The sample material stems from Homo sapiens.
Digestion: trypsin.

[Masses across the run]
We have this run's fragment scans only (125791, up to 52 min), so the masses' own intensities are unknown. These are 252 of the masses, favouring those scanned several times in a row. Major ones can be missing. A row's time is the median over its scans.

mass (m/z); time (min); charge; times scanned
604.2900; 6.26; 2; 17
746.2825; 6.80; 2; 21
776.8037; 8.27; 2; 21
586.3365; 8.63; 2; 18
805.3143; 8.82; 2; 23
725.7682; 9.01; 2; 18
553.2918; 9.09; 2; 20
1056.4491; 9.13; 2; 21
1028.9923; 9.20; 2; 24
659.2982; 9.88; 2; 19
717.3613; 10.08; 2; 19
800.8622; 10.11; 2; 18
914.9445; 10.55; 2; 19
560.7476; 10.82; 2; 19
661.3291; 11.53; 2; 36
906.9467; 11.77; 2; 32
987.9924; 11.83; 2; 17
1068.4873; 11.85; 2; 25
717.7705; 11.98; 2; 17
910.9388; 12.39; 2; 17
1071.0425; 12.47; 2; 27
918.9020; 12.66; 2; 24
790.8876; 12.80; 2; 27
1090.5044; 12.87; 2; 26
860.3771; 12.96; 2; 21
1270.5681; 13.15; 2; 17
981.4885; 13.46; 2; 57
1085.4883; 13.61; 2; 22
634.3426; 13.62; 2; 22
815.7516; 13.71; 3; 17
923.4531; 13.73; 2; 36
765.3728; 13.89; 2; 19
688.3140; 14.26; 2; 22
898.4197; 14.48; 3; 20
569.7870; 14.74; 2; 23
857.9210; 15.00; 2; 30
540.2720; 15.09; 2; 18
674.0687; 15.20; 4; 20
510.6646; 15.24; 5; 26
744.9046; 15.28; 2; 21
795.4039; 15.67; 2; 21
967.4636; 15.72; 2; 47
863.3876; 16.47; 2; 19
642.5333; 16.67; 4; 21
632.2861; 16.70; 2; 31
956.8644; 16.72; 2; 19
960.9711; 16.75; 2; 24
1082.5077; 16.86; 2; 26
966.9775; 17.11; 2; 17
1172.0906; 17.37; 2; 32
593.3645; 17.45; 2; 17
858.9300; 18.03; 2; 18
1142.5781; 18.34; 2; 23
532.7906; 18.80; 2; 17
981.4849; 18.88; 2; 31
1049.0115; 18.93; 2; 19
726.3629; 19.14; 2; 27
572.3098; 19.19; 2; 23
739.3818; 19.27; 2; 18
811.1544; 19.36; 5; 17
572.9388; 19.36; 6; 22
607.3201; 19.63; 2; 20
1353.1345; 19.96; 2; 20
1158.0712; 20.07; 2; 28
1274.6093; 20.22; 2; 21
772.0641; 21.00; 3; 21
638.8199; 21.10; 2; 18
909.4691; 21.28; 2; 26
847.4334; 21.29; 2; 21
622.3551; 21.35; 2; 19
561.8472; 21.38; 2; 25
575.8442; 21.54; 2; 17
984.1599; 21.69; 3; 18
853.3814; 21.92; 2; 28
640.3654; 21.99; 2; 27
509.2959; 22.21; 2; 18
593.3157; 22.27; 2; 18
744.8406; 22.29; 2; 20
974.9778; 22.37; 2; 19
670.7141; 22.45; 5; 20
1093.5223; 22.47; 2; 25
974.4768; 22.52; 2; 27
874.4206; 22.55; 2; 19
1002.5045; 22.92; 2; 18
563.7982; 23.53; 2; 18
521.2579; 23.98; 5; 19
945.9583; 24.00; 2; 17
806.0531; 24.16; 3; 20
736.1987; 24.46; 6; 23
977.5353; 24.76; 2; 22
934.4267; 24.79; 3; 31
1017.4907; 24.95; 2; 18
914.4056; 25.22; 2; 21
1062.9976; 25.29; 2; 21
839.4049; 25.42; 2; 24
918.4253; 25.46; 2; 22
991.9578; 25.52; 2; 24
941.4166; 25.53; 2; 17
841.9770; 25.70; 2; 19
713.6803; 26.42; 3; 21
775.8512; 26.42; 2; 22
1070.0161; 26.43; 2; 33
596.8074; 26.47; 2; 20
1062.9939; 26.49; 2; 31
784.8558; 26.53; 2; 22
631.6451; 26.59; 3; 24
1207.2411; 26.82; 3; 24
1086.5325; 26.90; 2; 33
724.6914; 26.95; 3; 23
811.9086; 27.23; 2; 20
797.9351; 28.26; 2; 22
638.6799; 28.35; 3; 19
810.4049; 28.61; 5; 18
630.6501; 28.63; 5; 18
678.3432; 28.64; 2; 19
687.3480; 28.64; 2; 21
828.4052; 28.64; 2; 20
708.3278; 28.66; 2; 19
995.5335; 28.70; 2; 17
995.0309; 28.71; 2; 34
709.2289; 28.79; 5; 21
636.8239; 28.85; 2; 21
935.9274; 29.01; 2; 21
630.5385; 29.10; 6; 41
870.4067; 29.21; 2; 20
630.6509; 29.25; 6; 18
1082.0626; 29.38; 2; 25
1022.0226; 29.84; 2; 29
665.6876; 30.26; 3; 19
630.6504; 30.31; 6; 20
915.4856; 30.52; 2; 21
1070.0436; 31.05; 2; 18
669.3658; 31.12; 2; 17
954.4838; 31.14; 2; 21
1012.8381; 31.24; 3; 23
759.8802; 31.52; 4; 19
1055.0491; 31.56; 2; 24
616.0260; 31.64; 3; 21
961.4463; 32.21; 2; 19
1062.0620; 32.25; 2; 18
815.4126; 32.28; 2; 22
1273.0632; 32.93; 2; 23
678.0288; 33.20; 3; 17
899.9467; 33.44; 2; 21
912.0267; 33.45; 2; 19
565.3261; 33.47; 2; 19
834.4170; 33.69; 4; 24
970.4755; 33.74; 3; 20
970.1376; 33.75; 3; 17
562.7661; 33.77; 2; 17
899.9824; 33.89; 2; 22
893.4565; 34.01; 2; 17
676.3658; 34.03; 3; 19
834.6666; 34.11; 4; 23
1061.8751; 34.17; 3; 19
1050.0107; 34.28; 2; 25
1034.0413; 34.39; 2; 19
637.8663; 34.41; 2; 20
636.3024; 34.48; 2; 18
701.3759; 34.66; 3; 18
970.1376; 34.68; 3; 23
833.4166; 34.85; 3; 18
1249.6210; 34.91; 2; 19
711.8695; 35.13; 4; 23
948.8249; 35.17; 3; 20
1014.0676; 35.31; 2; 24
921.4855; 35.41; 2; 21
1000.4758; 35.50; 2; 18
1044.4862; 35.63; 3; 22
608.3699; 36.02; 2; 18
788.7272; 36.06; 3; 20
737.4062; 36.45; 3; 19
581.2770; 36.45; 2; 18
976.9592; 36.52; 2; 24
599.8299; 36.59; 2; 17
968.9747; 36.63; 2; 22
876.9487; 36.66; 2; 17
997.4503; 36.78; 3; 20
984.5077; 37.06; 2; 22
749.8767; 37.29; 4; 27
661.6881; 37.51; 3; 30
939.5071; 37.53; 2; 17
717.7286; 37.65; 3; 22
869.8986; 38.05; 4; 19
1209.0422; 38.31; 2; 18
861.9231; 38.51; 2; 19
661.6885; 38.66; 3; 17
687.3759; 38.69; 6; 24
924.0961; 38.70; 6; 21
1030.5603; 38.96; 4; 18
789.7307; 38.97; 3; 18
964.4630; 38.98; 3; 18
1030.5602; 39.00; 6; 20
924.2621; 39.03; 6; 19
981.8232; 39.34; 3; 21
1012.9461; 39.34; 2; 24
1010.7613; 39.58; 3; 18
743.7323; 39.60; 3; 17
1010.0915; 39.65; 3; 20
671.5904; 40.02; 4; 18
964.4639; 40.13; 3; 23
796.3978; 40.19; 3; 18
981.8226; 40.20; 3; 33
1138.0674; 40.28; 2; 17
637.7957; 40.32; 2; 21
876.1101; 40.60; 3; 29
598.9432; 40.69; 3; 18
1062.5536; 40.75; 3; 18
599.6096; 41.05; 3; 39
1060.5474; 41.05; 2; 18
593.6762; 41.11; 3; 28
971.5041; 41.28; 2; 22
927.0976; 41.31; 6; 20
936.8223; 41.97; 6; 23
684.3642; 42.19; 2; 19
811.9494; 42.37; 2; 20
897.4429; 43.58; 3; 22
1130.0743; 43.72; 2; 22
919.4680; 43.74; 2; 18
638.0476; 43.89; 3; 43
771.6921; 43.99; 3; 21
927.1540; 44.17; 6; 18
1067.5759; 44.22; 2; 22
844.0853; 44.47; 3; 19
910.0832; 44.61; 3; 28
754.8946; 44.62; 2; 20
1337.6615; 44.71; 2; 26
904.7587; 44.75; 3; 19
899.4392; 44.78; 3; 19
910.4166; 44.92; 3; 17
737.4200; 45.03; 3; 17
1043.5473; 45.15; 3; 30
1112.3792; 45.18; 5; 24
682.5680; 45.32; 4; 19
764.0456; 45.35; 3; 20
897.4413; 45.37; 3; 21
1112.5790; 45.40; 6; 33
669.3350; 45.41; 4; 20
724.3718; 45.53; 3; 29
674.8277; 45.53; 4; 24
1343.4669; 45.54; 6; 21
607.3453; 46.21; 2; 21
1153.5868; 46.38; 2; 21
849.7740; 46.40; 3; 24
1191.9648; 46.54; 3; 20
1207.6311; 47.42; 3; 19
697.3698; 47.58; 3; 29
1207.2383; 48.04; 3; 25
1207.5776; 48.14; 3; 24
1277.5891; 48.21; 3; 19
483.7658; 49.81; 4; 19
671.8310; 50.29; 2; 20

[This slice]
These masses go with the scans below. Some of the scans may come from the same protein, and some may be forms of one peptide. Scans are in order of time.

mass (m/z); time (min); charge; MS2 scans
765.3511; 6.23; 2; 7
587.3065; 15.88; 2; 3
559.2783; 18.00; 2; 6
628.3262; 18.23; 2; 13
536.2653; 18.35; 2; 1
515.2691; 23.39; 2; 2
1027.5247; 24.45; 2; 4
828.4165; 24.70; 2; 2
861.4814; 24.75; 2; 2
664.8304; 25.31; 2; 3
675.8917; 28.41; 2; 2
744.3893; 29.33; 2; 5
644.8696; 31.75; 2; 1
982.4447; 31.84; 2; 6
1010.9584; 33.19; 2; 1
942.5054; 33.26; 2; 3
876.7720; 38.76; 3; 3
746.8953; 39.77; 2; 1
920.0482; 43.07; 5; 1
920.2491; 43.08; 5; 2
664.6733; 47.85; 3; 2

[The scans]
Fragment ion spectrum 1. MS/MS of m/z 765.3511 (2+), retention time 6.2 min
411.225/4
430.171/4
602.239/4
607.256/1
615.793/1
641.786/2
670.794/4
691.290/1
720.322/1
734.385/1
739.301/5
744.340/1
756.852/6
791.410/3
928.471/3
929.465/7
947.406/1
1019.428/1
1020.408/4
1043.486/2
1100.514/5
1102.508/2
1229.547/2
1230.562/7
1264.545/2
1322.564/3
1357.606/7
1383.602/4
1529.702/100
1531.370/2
Peak annotations: 411.225 (y_3 +YTK), 734.385 (y_6 +SHV), 791.410 (y_7 +G), 928.471 (y_8 +H), 1043.486 (y_9 +D), 1100.514 (y_10 +G), 1229.547 (y_11 +E), 1357.606 (y_12 +Q), 602.239 (b_6), 739.301 (b_7 +H), 1020.408 (b_10 +GSH), 641.786 (b_12++ +VY), 1383.602 (b_13 +T), 670.794 (y_12-NH3++), 1264.545 (b_12-H2O), 756.852 (precursor-NH3++), 1529.702 (precursor)
Possible peptides: {"TAQEGDHGSHVYTK": 0.99}
Protein: Alpha-2-macroglobulin (A2M, P01023)

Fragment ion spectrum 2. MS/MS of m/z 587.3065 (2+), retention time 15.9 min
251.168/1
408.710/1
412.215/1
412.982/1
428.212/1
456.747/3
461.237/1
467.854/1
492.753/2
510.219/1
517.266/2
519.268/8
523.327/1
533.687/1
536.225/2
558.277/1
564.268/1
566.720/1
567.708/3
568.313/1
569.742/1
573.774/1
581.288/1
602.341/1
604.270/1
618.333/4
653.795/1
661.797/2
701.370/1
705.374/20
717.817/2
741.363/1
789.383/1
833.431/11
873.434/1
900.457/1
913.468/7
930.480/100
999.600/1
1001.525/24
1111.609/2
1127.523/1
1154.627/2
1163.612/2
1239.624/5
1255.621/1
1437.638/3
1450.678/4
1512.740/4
Peak annotations: 519.268 (y_4), 618.333 (y_5 +V), 705.374 (y_6 +S), 833.431 (y_7 +Q), 930.480 (y_8 +P), 1001.525 (y_9 +A), 408.710 (y_7-NH3++), 913.468 (y_8-NH3), 456.747 (y_8-H2O++), 492.753 (y_9-NH3++)
Possible peptides: {"TAAPQSVC(+57.02)ALR": 0.99}
Protein: Alpha-2-macroglobulin (A2M, P01023)

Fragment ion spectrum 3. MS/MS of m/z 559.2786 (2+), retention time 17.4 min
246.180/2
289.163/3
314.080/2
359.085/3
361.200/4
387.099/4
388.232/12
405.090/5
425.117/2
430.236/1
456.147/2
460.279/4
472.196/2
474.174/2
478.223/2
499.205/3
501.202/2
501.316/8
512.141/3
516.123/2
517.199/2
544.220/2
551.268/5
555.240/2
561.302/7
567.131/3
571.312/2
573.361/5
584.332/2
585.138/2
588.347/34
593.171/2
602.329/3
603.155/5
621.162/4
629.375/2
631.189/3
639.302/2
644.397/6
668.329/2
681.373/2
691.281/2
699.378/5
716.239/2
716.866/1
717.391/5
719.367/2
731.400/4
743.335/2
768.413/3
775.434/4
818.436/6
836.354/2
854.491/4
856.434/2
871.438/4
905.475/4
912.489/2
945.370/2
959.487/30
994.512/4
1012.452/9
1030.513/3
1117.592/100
Peak annotations: 246.180 (y_2 +VK), 460.279 (y_4 +VD), 573.361 (y_5 +I), 644.397 (y_6 +A), 775.434 (y_7 +M), 959.487 (y_9 +SN(-17.03)), 1030.513 (y_10 +A), 474.174 (b_5), 456.147 (b_5-H2O)
Possible peptides: {"SASN(-17.03)MAIVDVK": 0.75}
Protein: Alpha-2-macroglobulin (A2M, P01023), if the peptide is right

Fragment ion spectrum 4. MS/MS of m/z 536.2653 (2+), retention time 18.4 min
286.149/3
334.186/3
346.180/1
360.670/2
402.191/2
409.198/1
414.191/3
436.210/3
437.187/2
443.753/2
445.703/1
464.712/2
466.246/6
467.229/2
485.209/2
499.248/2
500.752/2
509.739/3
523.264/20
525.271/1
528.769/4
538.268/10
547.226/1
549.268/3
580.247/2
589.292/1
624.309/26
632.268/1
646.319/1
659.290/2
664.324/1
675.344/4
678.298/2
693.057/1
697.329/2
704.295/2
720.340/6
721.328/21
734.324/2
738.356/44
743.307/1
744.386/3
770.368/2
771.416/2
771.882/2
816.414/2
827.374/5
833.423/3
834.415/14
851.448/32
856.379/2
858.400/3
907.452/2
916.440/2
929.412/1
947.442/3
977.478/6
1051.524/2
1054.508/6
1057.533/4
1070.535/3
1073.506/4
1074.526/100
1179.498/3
Peak annotations: 466.246 (y_3 +YQR), 523.264 (y_4 +G), 624.309 (y_5 +T), 738.356 (y_6 +N), 851.448 (y_7 +L), 549.268 (b_5), 286.149 (y_2-NH3), 720.340 (y_6-H2O), 721.328 (y_6-NH3), 360.670 (y_6-H2O++), 833.423 (y_7-H2O), 834.415 (y_7-NH3), 499.248 (y_8-NH3++)
Possible peptides: {"GYLNTGYQR": 0.99}
Protein: Alpha-2-macroglobulin (A2M, P01023)

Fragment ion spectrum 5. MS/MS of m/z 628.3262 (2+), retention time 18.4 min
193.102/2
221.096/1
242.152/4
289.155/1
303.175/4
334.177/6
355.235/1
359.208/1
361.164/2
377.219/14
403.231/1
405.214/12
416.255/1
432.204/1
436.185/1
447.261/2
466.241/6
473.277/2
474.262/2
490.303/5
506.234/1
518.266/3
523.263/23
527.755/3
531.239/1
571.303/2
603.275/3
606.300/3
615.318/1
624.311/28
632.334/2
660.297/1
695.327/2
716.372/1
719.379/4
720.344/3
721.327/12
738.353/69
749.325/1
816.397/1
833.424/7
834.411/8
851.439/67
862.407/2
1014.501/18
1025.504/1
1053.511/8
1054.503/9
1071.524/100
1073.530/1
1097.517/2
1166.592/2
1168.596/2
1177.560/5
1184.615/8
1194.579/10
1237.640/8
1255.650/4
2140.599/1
Compared with scan 4, this peptide measures about 184.12 Da heavier. Recurring here: scan 4's y_3, y_4, y_5, y_6 and y_7.
Peak annotations: 303.175 (y_2 +QR), 466.241 (y_3 +Y), 523.263 (y_4 +G), 624.311 (y_5 +T), 738.353 (y_6 +N), 851.439 (y_7 +L), 1014.501 (y_8 +Y), 1071.524 (y_9 +G), 1184.615 (y_10 +I), 242.152 (b_3 +AIG), 405.214 (b_4 +Y), 506.234 (y_4-NH3), 606.300 (y_5-H2O), 720.344 (y_6-H2O), 721.327 (y_6-NH3), 361.164 (y_6-NH3++), 833.424 (y_7-H2O), 834.411 (y_7-NH3), 1053.511 (y_9-H2O), 1054.503 (y_9-NH3), 527.755 (y_9-NH3++), 1166.592 (y_10-H2O), 615.318 (b_6-NH3), 377.219 (a_4), 1255.650 (precursor), 334.177 (int IGY), 436.185 (int NTGY), 447.261 (int IGYL)
Possible peptides: {"AIGYLNTGYQR": 0.99}
Protein: Alpha-2-macroglobulin (A2M, P01023)

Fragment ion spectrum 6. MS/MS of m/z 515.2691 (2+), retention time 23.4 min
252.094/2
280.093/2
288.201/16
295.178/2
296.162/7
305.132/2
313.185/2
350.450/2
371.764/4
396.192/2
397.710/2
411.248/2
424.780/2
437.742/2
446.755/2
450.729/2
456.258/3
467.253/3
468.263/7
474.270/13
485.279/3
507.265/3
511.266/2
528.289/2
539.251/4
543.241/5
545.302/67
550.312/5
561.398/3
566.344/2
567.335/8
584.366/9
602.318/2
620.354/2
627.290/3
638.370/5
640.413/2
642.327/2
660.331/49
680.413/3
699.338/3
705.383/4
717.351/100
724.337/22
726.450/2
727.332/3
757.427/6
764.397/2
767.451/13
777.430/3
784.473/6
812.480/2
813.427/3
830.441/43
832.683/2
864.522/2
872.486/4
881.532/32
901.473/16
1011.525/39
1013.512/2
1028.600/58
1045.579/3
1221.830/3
Peak annotations: 288.201 (y_2 +IR), 474.270 (y_4 +AD), 545.302 (y_5 +A), 660.331 (y_6 +D), 717.351 (y_7 +G), 830.441 (y_8 +L), 901.473 (y_9 +A), 313.185 (b_3 +QAL), 456.258 (y_4-H2O), 642.327 (y_6-H2O), 699.338 (y_7-H2O), 295.178 (b_3-H2O), 296.162 (b_3-NH3), 539.251 (b_6-NH3), 724.337 (b_8-H2O)
Possible peptides: {"QALGDAADIR": 0.99}
Protein: Metalloproteinase inhibitor 1 (TIMP1, P01033)

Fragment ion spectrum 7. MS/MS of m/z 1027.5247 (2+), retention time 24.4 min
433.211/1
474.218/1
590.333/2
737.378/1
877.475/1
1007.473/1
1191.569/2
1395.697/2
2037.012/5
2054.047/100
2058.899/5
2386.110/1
Peak annotations: 737.378 (y_6), 433.211 (b_4), 474.218 (y_4-NH3), 2054.047 (precursor)
Possible peptides: {"TTVMVKNEDSLVFVQTDK": 0.60}
Protein: Alpha-2-macroglobulin (A2M, P01023), if the peptide is right

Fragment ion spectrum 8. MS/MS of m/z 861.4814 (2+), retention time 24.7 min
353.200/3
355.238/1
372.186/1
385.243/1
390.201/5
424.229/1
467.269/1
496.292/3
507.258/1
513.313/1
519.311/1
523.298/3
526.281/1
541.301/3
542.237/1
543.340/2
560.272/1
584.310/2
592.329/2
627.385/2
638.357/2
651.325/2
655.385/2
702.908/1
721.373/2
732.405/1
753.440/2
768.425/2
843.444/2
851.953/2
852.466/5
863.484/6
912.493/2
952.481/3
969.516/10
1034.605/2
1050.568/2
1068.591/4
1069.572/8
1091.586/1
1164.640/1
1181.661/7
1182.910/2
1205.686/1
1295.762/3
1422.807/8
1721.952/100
Peak annotations: 390.201 (y_3 +ENK), 768.425 (y_6 +HLK), 912.493 (y_8 +GS), 969.516 (y_9 +G), 1068.591 (y_10 +V), 1181.661 (y_11 +L), 1422.807 (y_13 +QL), 541.301 (b_5), 753.440 (b_7 +LV), 1091.586 (b_11), 372.186 (y_3-H2O), 952.481 (y_9-NH3), 1050.568 (y_10-H2O), 526.281 (y_10-NH3++), 1164.640 (y_11-NH3), 702.908 (y_13-H2O++), 852.466 (precursor-H2O++), 1721.952 (precursor), 355.238 (int QLL)
Possible peptides: {"GLEQLLVGGSHLKENK": 0.99}
Protein: Collagen alpha-1(VI) chain (COL6A1, P12109)

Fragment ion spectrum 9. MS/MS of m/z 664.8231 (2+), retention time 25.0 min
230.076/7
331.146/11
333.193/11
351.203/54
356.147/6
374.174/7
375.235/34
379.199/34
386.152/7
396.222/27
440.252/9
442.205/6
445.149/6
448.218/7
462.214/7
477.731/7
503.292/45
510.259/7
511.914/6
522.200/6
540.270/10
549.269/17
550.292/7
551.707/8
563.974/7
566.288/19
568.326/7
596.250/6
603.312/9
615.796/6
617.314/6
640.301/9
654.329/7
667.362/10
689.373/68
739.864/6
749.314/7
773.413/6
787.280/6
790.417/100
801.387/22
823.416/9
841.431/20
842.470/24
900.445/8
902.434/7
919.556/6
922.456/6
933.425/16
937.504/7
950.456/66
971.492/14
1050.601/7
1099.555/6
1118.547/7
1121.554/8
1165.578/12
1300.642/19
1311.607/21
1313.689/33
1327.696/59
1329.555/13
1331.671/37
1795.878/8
Peak annotations: 375.235 (y_3 +SLR), 503.292 (y_4 +Q), 689.373 (y_5 +W), 790.417 (y_6 +T), 950.456 (y_7 +C(+57.02)), 379.199 (b_4), 933.425 (y_7-NH3), 351.203 (a_4), 331.146 (int GLC(+57.02))
Possible peptides: {"(-18.01)-EPGLC(+57.02)TWQSLR": 0.65}
Protein: Metalloproteinase inhibitor 1 (TIMP1, P01033), if the peptide is right

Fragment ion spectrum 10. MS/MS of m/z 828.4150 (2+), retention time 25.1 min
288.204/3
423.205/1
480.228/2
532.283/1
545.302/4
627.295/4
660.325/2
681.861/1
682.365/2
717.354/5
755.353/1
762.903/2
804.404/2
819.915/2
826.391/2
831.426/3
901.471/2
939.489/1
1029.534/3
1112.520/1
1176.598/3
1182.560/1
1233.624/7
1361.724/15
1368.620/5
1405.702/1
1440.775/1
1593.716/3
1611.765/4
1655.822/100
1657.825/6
Against scan 6, this peptide measures about 626.29 Da heavier. Recurring here: scan 6's y_2, y_5, y_6, y_7 and y_9. Moved by the same mass: that scan's b_3 to 939.489 (b_8 here).
Peak annotations: 288.204 (y_2 +IR), 545.302 (y_5 +AAD), 660.325 (y_6 +D), 717.354 (y_7 +G), 901.471 (y_9 +AL), 1029.534 (y_10 +Q), 1176.598 (y_11 +F), 1233.624 (y_12 +G), 1361.724 (y_13 +K), 762.903 (y_14++ +Y), 423.205 (b_3 +MYK), 480.228 (b_4 +G), 627.295 (b_5 +F), 755.353 (b_6 +Q), 826.391 (b_7 +A), 939.489 (b_8 +L), 1182.560 (b_11 +GDA), 1368.620 (b_13 +AD), 1655.822 (precursor)
Possible peptides: {"MYKGFQALGDAADIR": 0.99}
Protein: Metalloproteinase inhibitor 1 (TIMP1, P01033)

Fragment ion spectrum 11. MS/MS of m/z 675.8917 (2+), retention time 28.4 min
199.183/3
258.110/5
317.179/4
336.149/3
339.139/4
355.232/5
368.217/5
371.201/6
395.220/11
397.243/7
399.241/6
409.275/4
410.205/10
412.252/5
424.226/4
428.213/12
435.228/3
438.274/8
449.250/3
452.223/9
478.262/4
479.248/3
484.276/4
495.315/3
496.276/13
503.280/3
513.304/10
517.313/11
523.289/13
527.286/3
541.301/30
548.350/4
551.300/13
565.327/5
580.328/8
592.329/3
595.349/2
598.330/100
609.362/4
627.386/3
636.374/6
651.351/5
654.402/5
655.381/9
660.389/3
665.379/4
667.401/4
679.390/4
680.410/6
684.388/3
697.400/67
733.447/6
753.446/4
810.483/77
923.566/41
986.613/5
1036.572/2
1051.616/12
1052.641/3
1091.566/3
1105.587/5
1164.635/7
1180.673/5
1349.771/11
Against scan 8, the neutral mass is about 371.18 Da lighter. Shared peaks include that scan's b_5, b_7 and b_11. Moved by the same mass: that scan's y_9 to 598.330 (y_6 here), y_10 to 697.400 (y_7 here), y_13 to 1051.616 (y_10 here).
Peak annotations: 598.330 (y_6), 697.400 (y_7 +V), 923.566 (y_9 +LL), 1051.616 (y_10 +Q), 1180.673 (y_11 +E), 428.213 (b_4), 541.301 (b_5 +L), 753.446 (b_7 +LV), 810.483 (b_8 +G), 1091.566 (b_11 +GSH), 580.328 (y_6-H2O), 679.390 (y_7-H2O), 517.313 (y_10-H2O++), 410.205 (b_4-H2O), 523.289 (b_5-H2O), 636.374 (b_6-H2O), 513.304 (a_5), 258.110 (int EQ), 339.139 (int GGSH), 355.232 (int QLL), 484.276 (int LEQL)
Possible peptides: {"GLEQLLVGGSHLK": 0.99}
Protein: Collagen alpha-1(VI) chain (COL6A1, P12109)

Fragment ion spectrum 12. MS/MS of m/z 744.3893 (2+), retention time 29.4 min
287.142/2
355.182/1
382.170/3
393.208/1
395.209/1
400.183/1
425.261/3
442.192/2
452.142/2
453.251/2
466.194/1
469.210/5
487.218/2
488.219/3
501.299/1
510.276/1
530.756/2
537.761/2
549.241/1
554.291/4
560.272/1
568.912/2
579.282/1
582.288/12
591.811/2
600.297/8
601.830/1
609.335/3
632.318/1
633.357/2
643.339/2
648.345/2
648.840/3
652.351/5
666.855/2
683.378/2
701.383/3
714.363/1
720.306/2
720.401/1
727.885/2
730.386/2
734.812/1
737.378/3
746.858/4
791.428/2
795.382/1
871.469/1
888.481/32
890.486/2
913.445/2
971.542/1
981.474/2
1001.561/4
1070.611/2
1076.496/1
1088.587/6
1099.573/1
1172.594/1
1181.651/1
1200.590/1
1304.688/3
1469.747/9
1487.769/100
Peak annotations: 425.261 (y_3 +HLR), 633.357 (y_5 +HA), 720.401 (y_6 +S), 791.428 (y_7 +A), 888.481 (y_8 +P), 1001.561 (y_9 +L), 1088.587 (y_10 +S), 652.351 (y_12++ +SQ), 400.183 (b_4), 487.218 (b_5 +S), 600.297 (b_6 +L), 1200.590 (b_12), 871.469 (y_8-NH3), 643.339 (y_12-H2O++), 382.170 (b_4-H2O), 469.210 (b_5-H2O), 582.288 (b_6-H2O), 1487.769 (precursor)
Possible peptides: {"SPSQSLPASHAHLR": 0.99}
Protein: Alpha-2-macroglobulin (A2M, P01023)

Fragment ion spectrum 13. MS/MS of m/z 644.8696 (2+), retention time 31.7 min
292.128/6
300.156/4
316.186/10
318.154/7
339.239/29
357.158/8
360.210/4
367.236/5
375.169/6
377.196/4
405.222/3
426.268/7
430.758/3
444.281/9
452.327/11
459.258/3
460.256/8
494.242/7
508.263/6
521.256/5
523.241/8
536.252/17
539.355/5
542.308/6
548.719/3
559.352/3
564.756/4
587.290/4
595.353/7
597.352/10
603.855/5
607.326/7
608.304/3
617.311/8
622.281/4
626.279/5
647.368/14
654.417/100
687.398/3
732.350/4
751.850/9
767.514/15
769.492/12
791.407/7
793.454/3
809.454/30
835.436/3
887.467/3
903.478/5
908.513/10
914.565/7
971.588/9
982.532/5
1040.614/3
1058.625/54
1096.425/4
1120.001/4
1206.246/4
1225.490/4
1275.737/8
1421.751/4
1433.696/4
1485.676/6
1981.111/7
Peak annotations: 316.186 (y_3 +PTV), 444.281 (y_4 +K), 654.417 (y_6 +PL), 914.565 (y_8 +FI), 971.588 (y_9 +G), 1058.625 (y_10 +S), 375.169 (b_4), 426.268 (y_4-H2O), 539.355 (y_5-H2O), 1040.614 (y_10-H2O), 357.158 (b_4-H2O), 617.311 (b_6-H2O), 292.128 (int SGF), 339.239 (int PLK)
Possible peptides: {"MVSGFIPLKPTV": 0.99}
Protein: Alpha-2-macroglobulin (A2M, P01023) (or a close relative)

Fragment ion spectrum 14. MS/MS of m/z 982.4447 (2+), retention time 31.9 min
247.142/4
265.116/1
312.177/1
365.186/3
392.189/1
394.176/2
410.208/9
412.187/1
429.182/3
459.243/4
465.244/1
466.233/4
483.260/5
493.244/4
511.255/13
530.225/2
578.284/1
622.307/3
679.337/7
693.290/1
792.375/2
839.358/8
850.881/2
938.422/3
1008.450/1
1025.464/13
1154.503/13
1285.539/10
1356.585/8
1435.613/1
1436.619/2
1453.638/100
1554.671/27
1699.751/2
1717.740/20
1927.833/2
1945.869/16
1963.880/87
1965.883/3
Peak annotations: 312.177 (y_2 +HR), 459.243 (y_3 +F), 622.307 (y_4 +Y), 839.358 (y_6 +C(+57.02)G), 938.422 (y_7 +V), 1025.464 (y_8 +S), 1154.503 (y_9 +E), 1356.585 (y_11 +AM), 1453.638 (y_12 +P), 1554.671 (y_13 +T), 1717.740 (y_14 +Y), 247.142 (b_2 +FV), 410.208 (b_3 +Y), 511.255 (b_4 +T), 679.337 (b_6 +PA), 1285.539 (b_11), 1435.613 (y_12-H2O), 1436.619 (y_12-NH3), 1699.751 (y_14-H2O), 493.244 (b_4-H2O), 792.375 (b_7-H2O), 1008.450 (b_9-H2O), 483.260 (a_4), 1963.880 (precursor), 265.116 (int YT), 429.182 (int PAME)
Possible peptides: {"FVYTPAMESVC(+57.02)GYFHR": 0.99}
Protein: Metalloproteinase inhibitor 1 (TIMP1, P01033)

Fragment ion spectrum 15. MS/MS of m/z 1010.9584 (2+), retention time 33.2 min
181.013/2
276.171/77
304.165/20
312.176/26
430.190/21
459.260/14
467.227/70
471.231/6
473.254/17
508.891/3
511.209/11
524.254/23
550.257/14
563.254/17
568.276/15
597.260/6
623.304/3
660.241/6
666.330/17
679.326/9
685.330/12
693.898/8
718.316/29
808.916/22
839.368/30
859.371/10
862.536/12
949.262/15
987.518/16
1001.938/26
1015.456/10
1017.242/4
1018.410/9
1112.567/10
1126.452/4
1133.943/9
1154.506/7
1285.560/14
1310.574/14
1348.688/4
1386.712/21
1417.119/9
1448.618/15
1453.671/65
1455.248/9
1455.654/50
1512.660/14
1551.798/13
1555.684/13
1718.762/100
Against scan 14, the neutral mass is about 57.03 Da heavier. The peaks in common include that scan's y_2, y_6 and y_9. Moved by the same mass: scan 14's b_2 to 304.165, b_3 to 467.227, b_4 to 568.276, y_4 to 679.326 (y_5 here).
Peak annotations: 312.176 (y_2 +HR), 679.326 (y_5 +GYF), 839.368 (y_6 +C(+57.02)), 1154.506 (y_9 +ESV), 1285.560 (y_10 +M), 859.371 (y_14++), 304.165 (b_2 +(+57.02)-FV), 467.227 (b_3 +Y), 568.276 (b_4 +T), 718.316 (y_12-H2O++), 550.257 (b_4-H2O), 276.171 (a_2), 1001.938 (precursor-H2O++)
Possible peptides: {"(+57.02)-FVYTPAMESVC(+57.02)GYFHR": 0.70}
Protein: Metalloproteinase inhibitor 1 (TIMP1, P01033), if the peptide is right

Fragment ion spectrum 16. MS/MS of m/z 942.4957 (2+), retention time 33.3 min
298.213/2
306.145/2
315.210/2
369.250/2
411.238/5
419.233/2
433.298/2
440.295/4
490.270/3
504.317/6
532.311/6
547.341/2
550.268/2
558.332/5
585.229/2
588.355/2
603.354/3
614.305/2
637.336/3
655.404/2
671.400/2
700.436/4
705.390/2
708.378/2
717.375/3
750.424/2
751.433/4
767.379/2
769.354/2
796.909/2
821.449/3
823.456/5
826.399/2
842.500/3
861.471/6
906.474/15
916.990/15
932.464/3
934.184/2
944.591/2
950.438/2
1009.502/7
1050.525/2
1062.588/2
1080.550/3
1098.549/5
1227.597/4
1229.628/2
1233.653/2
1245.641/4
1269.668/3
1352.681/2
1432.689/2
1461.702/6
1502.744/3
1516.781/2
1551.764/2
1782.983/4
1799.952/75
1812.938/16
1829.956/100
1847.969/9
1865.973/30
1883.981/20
Peak annotations: 950.438 (y_7), 1352.681 (y_11), 1812.938 (y_15), 298.213 (b_3 +ALL), 369.250 (b_4 +A), 532.311 (b_5 +Y), 603.354 (b_6 +A), 750.424 (b_7 +F), 821.449 (b_8 +A), 1062.588 (b_11 +LAG), 504.317 (a_5), 1883.981 (precursor)
Possible peptides: {"ALLAYAFALAGNQDK(+162.05)R": 0.40}
Protein: Alpha-2-macroglobulin (A2M, P01023), if the peptide is right

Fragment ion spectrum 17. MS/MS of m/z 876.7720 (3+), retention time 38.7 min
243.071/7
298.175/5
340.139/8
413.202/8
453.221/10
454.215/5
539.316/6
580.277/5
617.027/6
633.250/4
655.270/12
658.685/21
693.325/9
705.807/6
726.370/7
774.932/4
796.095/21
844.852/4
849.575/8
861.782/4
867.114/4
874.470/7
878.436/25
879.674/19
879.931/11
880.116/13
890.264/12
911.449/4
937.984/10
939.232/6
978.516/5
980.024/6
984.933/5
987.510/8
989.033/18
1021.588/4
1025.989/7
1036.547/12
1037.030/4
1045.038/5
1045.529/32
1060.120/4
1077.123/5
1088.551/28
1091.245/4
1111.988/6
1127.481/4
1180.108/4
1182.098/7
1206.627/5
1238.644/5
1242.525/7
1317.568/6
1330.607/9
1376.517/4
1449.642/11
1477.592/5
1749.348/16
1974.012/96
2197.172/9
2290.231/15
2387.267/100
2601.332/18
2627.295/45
Peak annotations: 874.470 (y_15++), 1974.012 (y_17 +PE), 987.510 (y_17++), 1045.038 (y_18++ +D), 1088.551 (y_19++ +S), 340.139 (b_3 +C(+39.99)VP), 453.221 (b_4 +L), 655.270 (b_6 +SD), 978.516 (y_17-H2O++), 298.175 (int PLS), 413.202 (int PLSD)
Possible peptides: {"C(+39.99)VPLSDPESNFQGLQAHLLQHVR": 0.40}
Protein: GDH/6PGL endoplasmic bifunctional protein (H6PD, O95479), if the peptide is right

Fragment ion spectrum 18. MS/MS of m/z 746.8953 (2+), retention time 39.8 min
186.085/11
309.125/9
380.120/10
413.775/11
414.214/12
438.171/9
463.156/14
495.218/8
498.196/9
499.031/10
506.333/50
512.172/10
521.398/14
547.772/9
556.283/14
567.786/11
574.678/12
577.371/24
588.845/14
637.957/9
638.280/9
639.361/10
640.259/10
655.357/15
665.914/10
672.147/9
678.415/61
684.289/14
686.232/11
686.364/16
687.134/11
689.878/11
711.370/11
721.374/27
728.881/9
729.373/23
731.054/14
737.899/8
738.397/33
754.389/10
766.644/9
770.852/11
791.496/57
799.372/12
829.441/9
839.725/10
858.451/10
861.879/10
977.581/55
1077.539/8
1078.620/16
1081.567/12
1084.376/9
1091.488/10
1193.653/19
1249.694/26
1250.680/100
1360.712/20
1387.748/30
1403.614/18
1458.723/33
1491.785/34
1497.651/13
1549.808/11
Peak annotations: 506.333 (y_4), 577.371 (y_5 +A), 678.415 (y_6 +T), 791.496 (y_7 +L), 977.581 (y_8 +W), 1078.620 (y_9 +T), 1193.653 (y_10 +N(+0.98)), 1250.680 (y_11 +G), 689.878 (y_12++ +Q), 1360.712 (y_12-H2O), 498.196 (b_5-H2O), 737.899 (precursor-H2O++)
Possible peptides: {"NQGN(+0.98)TWLTAFVLK": 0.80, "N(+0.98)QGNTWLTAFVLK": 0.10, "NQ(+0.98)GNTWLTAFVLK": 0.05}
The site of the modification is ambiguous.
Protein: Alpha-2-macroglobulin (A2M, P01023) (or a close relative)

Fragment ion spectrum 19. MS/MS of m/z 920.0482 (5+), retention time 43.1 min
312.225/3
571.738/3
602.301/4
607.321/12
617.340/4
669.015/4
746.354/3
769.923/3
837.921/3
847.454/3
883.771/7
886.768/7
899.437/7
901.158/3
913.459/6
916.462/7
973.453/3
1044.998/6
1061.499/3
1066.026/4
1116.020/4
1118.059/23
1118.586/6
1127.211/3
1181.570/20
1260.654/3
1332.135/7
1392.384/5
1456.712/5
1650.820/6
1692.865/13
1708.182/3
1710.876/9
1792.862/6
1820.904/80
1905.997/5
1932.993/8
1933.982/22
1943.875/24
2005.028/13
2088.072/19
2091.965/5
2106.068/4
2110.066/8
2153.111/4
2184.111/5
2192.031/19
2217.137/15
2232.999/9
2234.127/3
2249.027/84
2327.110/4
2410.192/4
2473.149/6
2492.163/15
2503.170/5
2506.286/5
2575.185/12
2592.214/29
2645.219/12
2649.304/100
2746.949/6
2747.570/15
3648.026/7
Peak annotations: 617.340 (y_5), 1943.875 (y_15), 2192.031 (y_17 +TF), 2249.027 (y_18 +G), 1181.570 (y_19++ +L), 2592.214 (y_21 +TE), 1332.135 (y_22++ +A), 312.225 (b_3 +VVL), 1692.865 (b_15), 1820.904 (b_16 +Q), 1933.982 (b_17 +L), 2005.028 (b_18 +A), 669.015 (b_18+++), 2106.068 (b_19 +T), 1118.059 (b_20++ +E), 2506.286 (b_23 +LGT), 1116.020 (y_18-H2O++), 2473.149 (y_20-H2O), 2575.185 (y_21-NH3), 2645.219 (y_22-H2O), 837.921 (b_15-H2O++), 2088.072 (b_19-H2O), 2217.137 (b_20-H2O), 1905.997 (a_17), 916.462 (precursor-H2O^5)
Possible peptides: {"VVLEKPFGHDHFSAQQLATELGTFFQEEEMYRVDHYLGK": 0.90}
Protein: GDH/6PGL endoplasmic bifunctional protein (H6PD, O95479)

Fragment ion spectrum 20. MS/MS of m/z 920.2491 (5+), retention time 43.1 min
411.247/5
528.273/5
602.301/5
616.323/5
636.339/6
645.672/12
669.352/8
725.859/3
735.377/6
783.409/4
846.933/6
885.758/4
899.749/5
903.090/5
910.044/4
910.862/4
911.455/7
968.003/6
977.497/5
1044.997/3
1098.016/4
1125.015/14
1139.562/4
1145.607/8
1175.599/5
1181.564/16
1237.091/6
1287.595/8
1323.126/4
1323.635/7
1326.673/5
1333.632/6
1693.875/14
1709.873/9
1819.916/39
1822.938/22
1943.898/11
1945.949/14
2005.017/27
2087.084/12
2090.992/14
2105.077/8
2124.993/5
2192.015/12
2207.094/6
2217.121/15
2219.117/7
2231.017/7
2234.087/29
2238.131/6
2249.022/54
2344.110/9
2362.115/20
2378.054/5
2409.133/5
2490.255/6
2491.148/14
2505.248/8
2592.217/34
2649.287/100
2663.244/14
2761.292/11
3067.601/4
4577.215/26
Relative to scan 19, this peptide measures about 1.00 Da heavier. Shared peaks include that scan's y_15, y_17, y_18, y_19++ and y_21. Moved by the same mass, divided by the ion's charge: that scan's b_18+++ to 669.352.
Peak annotations: 1943.898 (y_15), 2090.992 (y_16 +F), 2192.015 (y_17 +T), 2249.022 (y_18 +G), 1125.015 (y_18++), 2362.115 (y_19 +L), 1181.564 (y_19++), 2491.148 (y_20 +E), 2592.217 (y_21 +T), 2663.244 (y_22 +A), 846.933 (b_15++), 911.455 (b_16++ +Q(+0.98)), 968.003 (b_17++ +L), 645.672 (b_17+++), 669.352 (b_18+++ +A), 2231.017 (y_18-H2O), 2344.110 (y_19-H2O), 1237.091 (y_20-H2O++), 1287.595 (y_21-H2O++), 1323.126 (y_22-H2O++), 1323.635 (y_22-NH3++), 2219.117 (b_20-NH3), 2490.255 (b_23-NH3)
Possible peptides: {"VVLEKPFGHDHFSAQQ(+0.98)LATELGTFFQEEEMYRVDHYLGK": 0.65, "VVLEKPFGHDHFSAQQLATELGTFFQEEEMYRVDHYLGK selected as M+1": 0.10, "VVLEKPFGHDHFSAQ(+0.98)QLATELGTFFQEEEMYRVDHYLGK": 0.10}
Protein: GDH/6PGL endoplasmic bifunctional protein (H6PD, O95479)

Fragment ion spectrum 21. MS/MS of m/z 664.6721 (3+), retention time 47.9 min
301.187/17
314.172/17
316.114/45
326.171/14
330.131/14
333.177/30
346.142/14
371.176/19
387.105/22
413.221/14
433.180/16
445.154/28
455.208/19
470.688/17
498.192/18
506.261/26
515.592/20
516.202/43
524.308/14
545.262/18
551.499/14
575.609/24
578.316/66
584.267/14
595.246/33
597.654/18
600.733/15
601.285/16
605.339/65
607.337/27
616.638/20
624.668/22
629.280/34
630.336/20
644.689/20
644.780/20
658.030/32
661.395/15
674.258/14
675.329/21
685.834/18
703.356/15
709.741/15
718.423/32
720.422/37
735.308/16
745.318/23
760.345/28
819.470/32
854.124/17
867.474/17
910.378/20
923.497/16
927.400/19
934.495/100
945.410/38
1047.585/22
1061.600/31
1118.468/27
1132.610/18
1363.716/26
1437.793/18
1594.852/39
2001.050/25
Peak annotations: 506.261 (y_4), 605.339 (y_5 +V), 718.423 (y_6 +I), 819.470 (y_7 +T), 934.495 (y_8 +D), 1047.585 (y_9 +I), 1363.716 (y_12 +SQT), 316.114 (b_3 +DAE), 445.154 (b_4 +E), 516.202 (b_5 +A), 629.280 (b_6 +I), 945.410 (b_9 +SQT), 630.336 (y_11-NH3++), 498.192 (b_5-H2O), 927.400 (b_9-H2O), 601.285 (a_6), 314.172 (int EAI), 330.131 (int AEE), 346.142 (int VDM)
Possible peptides: {"DAEEAISQTIDTIVDMIK": 0.90}
Protein: Collagen alpha-1(VI) chain (COL6A1, P12109)

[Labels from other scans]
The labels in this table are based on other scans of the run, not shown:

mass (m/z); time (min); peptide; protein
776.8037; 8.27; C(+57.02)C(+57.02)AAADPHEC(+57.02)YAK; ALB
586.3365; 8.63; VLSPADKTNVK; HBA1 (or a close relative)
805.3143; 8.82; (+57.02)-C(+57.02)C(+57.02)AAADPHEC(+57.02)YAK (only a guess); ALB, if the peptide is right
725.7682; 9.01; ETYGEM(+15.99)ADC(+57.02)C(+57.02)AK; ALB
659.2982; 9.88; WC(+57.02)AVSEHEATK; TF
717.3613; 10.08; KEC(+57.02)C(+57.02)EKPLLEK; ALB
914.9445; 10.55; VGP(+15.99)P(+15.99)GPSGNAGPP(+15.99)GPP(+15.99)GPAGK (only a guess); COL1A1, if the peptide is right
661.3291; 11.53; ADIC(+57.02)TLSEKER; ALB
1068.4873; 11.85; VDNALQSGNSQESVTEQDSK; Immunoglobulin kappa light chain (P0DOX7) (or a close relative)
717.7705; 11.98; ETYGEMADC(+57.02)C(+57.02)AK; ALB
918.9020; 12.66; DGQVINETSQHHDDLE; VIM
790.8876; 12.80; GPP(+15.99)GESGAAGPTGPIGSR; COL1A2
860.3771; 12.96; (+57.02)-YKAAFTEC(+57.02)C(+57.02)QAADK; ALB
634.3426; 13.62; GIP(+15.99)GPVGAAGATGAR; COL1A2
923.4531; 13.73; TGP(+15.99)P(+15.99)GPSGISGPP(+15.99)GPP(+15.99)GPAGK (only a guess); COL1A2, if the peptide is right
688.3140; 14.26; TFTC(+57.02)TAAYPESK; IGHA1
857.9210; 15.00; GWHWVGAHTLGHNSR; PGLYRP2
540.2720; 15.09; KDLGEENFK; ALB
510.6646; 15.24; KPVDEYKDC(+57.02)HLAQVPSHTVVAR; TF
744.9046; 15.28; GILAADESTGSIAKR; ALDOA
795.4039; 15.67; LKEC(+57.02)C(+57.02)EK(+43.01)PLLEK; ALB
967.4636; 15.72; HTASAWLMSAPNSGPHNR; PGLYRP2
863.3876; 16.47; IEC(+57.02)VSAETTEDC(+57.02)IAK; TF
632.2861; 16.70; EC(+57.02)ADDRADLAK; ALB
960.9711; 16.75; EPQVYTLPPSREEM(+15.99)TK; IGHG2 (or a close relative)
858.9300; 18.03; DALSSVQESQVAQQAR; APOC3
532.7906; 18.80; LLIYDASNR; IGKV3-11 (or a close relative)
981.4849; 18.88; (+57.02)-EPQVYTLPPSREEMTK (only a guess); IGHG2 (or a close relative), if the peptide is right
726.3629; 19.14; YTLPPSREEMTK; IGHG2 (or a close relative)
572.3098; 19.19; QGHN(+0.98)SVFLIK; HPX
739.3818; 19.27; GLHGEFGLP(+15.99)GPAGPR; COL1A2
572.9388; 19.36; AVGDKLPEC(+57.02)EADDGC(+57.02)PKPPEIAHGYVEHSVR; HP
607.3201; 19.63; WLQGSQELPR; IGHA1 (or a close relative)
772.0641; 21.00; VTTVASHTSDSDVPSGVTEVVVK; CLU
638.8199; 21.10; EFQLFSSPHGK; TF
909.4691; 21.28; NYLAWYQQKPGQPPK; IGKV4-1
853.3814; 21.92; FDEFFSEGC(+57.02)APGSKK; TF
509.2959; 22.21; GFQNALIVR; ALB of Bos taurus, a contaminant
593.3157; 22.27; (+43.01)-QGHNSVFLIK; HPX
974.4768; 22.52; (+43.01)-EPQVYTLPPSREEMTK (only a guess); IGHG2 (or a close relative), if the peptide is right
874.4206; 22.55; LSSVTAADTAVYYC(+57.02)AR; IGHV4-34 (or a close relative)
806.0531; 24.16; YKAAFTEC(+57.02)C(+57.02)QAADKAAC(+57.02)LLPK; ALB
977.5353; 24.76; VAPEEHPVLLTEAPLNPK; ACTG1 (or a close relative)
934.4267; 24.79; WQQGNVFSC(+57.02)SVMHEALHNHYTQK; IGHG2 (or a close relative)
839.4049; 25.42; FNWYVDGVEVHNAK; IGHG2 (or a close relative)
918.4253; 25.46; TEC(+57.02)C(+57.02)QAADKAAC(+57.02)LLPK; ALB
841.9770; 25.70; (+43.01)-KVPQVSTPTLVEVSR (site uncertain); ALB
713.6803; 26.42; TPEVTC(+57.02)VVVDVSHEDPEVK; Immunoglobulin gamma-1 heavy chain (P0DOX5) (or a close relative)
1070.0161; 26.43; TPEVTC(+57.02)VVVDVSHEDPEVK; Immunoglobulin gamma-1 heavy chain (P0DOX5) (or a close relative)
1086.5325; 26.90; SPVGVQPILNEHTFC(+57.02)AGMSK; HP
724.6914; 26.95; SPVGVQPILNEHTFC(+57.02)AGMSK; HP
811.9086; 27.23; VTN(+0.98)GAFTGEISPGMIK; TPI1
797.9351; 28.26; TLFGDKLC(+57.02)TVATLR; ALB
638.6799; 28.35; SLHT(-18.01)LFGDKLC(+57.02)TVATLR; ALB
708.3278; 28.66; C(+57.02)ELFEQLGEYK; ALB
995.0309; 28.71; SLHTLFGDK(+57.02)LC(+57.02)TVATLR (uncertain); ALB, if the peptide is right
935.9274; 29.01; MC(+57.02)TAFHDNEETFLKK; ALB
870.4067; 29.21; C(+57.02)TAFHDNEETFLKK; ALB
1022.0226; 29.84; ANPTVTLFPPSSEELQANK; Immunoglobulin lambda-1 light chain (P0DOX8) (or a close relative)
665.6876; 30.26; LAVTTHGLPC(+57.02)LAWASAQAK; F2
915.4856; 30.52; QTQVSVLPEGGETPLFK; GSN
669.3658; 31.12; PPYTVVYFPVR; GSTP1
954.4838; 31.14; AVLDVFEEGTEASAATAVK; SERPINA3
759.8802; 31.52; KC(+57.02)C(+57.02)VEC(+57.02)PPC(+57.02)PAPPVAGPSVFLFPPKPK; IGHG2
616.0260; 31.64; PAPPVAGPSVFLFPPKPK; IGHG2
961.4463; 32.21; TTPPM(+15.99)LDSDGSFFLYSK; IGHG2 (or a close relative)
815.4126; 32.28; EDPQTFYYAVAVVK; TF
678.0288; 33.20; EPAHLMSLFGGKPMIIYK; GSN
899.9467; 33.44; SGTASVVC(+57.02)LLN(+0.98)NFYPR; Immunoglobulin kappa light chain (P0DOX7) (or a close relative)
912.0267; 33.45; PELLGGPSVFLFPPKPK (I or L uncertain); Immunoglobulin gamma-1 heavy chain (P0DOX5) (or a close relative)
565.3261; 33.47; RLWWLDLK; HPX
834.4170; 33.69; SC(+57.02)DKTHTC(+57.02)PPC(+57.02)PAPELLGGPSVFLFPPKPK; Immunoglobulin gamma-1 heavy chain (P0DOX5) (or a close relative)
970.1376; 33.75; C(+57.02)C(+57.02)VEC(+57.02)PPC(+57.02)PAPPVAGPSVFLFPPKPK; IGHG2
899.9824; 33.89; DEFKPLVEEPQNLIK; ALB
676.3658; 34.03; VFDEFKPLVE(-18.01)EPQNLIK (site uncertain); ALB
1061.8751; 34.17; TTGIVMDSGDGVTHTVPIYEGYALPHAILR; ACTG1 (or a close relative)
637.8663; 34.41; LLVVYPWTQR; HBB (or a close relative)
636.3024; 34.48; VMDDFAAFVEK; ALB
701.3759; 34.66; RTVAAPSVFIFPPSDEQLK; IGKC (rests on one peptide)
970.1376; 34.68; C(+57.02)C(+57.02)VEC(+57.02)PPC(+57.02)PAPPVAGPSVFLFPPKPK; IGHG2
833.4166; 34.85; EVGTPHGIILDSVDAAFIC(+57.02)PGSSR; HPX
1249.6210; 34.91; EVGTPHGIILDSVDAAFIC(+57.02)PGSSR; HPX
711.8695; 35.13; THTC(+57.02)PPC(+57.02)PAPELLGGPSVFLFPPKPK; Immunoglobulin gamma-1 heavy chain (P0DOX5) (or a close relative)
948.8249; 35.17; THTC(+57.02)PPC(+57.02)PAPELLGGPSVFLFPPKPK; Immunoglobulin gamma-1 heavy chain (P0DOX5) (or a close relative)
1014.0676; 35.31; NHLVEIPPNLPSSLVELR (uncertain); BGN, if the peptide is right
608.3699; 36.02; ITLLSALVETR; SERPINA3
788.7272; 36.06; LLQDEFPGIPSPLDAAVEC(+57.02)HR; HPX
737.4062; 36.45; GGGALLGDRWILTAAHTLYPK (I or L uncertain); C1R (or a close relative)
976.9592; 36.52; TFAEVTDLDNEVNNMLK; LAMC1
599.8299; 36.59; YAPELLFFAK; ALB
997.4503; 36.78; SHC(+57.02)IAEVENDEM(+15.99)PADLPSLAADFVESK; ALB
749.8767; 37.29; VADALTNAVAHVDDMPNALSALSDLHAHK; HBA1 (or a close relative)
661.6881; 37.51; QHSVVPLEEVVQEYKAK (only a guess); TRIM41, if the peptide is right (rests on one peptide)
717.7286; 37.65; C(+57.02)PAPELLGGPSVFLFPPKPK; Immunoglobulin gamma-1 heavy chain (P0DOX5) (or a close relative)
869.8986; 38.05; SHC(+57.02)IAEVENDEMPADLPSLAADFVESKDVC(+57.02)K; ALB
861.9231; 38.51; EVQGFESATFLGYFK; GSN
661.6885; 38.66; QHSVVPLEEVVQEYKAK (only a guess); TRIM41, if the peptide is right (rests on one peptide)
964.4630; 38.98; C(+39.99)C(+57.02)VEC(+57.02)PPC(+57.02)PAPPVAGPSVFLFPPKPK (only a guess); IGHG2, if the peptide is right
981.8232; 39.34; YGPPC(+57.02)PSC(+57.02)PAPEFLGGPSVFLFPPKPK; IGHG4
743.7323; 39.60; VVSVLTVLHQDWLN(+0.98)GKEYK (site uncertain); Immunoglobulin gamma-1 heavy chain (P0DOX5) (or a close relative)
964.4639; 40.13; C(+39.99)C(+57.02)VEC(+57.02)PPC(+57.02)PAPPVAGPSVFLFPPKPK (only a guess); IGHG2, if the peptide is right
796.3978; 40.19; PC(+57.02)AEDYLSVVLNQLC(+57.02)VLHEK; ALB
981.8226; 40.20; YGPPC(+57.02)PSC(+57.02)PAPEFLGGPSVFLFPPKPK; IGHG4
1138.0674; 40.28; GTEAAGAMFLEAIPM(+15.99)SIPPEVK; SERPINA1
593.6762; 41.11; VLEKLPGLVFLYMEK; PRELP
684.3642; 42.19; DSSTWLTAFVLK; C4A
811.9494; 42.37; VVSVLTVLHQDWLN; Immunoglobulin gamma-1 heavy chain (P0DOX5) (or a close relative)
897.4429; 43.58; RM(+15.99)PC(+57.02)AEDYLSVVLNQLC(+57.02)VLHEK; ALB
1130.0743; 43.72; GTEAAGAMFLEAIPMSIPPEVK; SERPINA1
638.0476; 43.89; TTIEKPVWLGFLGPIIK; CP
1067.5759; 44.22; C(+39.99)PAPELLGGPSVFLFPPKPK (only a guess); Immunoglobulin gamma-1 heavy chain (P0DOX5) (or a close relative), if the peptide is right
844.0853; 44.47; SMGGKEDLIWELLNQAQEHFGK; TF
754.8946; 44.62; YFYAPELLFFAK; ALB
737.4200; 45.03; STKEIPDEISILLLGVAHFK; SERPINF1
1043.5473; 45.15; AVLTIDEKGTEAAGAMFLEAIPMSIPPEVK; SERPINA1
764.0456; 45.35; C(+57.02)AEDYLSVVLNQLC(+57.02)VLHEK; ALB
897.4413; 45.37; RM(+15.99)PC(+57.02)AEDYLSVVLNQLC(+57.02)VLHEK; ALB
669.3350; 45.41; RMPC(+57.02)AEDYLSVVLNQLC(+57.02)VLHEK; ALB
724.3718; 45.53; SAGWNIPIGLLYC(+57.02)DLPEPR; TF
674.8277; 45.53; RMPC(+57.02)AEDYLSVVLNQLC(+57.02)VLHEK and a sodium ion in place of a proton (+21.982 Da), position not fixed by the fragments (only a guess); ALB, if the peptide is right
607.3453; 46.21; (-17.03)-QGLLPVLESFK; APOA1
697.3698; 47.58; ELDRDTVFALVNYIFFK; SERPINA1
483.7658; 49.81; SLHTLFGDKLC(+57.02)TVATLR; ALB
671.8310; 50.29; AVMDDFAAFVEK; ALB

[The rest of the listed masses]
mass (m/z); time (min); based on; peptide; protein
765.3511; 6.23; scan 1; TAQEGDHGSHVYTK; A2M
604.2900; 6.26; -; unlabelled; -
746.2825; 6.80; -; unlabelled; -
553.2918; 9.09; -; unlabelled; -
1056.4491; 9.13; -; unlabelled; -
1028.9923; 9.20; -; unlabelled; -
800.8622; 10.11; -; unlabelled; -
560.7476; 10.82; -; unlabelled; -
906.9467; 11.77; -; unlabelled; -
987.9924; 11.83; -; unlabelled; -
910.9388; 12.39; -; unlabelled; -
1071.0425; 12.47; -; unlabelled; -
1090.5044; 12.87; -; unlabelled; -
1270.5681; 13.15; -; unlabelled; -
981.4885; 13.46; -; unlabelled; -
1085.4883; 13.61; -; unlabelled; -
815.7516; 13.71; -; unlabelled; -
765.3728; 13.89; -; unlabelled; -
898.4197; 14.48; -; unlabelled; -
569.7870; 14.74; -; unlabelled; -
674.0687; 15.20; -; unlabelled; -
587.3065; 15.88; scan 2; TAAPQSVC(+57.02)ALR; A2M
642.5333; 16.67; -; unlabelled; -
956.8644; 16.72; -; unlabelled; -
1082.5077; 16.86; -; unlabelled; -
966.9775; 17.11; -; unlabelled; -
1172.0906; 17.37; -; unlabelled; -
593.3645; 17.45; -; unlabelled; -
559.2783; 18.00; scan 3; SASN(-17.03)MAIVDVK (uncertain); A2M, if the peptide is right
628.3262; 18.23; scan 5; AIGYLNTGYQR; A2M
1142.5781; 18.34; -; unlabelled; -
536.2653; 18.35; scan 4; GYLNTGYQR; A2M
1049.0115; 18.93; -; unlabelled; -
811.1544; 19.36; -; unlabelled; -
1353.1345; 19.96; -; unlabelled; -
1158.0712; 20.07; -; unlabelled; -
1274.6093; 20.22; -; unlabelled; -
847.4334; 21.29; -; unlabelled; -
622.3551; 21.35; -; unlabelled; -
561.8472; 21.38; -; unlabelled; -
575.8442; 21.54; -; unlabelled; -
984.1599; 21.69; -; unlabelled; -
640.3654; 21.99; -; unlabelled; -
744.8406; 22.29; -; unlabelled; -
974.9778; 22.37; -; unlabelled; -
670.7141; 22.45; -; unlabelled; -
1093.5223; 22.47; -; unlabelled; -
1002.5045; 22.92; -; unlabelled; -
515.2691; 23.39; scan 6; QALGDAADIR; TIMP1
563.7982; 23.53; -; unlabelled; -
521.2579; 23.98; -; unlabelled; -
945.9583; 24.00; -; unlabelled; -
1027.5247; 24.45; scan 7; TTVMVKNEDSLVFVQTDK (uncertain); A2M, if the peptide is right
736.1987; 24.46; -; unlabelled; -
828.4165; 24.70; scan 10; MYKGFQALGDAADIR; TIMP1
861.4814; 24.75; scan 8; GLEQLLVGGSHLKENK; COL6A1
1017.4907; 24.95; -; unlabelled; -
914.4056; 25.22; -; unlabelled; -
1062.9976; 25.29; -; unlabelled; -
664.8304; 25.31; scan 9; (-18.01)-EPGLC(+57.02)TWQSLR (uncertain); TIMP1, if the peptide is right
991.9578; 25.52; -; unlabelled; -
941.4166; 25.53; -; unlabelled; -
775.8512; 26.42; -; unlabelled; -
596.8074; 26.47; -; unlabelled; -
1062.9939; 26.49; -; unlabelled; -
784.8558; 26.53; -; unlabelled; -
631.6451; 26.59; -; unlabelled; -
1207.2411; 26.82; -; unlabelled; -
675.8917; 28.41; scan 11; GLEQLLVGGSHLK; COL6A1
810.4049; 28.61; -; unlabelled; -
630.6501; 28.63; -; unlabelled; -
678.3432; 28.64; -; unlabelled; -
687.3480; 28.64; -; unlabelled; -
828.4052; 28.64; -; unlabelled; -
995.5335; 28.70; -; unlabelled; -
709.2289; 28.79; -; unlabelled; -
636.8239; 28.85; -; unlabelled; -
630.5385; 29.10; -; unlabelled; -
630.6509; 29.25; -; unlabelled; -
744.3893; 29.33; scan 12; SPSQSLPASHAHLR; A2M
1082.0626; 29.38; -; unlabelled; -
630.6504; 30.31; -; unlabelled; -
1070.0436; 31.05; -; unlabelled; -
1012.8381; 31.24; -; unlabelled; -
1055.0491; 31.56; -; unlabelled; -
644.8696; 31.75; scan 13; MVSGFIPLKPTV; A2M (or a close relative)
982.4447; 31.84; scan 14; FVYTPAMESVC(+57.02)GYFHR; TIMP1
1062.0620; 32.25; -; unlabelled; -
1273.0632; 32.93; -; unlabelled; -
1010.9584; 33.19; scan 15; (+57.02)-FVYTPAMESVC(+57.02)GYFHR (uncertain); TIMP1, if the peptide is right
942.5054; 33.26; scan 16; ALLAYAFALAGNQDK(+162.05)R (only a guess); A2M, if the peptide is right
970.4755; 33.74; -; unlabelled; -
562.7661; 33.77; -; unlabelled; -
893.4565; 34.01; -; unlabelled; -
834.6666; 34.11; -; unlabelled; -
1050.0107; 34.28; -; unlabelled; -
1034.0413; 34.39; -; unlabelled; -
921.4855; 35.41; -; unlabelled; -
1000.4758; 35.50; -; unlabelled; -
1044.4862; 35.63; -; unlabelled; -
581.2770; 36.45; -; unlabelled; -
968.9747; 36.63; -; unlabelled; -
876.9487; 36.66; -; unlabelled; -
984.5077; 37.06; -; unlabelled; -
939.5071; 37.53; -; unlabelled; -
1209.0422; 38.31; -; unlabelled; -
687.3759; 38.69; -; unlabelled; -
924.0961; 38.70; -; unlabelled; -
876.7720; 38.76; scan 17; C(+39.99)VPLSDPESNFQGLQAHLLQHVR (only a guess); H6PD, if the peptide is right
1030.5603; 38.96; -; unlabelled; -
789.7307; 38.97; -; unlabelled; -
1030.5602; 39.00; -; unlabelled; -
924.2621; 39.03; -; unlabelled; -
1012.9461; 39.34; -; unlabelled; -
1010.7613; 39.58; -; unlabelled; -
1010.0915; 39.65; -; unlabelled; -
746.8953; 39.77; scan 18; NQGN(+0.98)TWLTAFVLK (site uncertain); A2M (or a close relative)
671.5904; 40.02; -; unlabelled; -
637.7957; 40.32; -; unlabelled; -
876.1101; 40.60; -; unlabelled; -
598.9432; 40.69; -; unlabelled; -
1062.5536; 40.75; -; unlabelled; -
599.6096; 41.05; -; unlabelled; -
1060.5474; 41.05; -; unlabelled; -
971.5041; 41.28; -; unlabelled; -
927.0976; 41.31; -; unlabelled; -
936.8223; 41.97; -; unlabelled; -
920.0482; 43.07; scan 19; VVLEKPFGHDHFSAQQLATELGTFFQEEEMYRVDHYLGK; H6PD
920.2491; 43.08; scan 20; VVLEKPFGHDHFSAQQ(+0.98)LATELGTFFQEEEMYRVDHYLGK (modification uncertain); H6PD
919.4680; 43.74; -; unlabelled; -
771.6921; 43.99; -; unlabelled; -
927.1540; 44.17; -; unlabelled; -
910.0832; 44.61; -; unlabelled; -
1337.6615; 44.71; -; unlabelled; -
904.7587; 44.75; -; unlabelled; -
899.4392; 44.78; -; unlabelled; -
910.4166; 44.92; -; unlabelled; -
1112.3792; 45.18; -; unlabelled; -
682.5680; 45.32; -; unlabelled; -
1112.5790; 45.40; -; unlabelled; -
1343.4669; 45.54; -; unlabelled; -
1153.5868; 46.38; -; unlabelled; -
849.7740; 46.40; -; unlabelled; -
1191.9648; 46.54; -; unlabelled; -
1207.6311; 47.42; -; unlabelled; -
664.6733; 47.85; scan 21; DAEEAISQTIDTIVDMIK; COL6A1
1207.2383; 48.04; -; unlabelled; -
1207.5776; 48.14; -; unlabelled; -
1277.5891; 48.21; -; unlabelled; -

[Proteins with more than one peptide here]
- Scans 1, 2, 4, 5, 12, 13 and 18: 7 peptides of Alpha-2-macroglobulin (A2M, P01023). These scans cover residues 573-586, 588-598, 1004-1014, 1035-1047, 1134-1147 and 1385-1396 of its 1474 residues. 2 of the peptides could also come from a close relative. Scans 3, 7 and 16 may belong here too.
- Scans 6, 10 and 14: 3 peptides of Metalloproteinase inhibitor 1 (TIMP1, P01033). These scans cover residues 68-98 of its 207 residues. Scans 9 and 15 may belong here too.
- Scans 8, 11 and 21: 3 peptides of Collagen alpha-1(VI) chain (COL6A1, P12109). These scans cover residues 136-151 and 223-240 of its 1028 residues.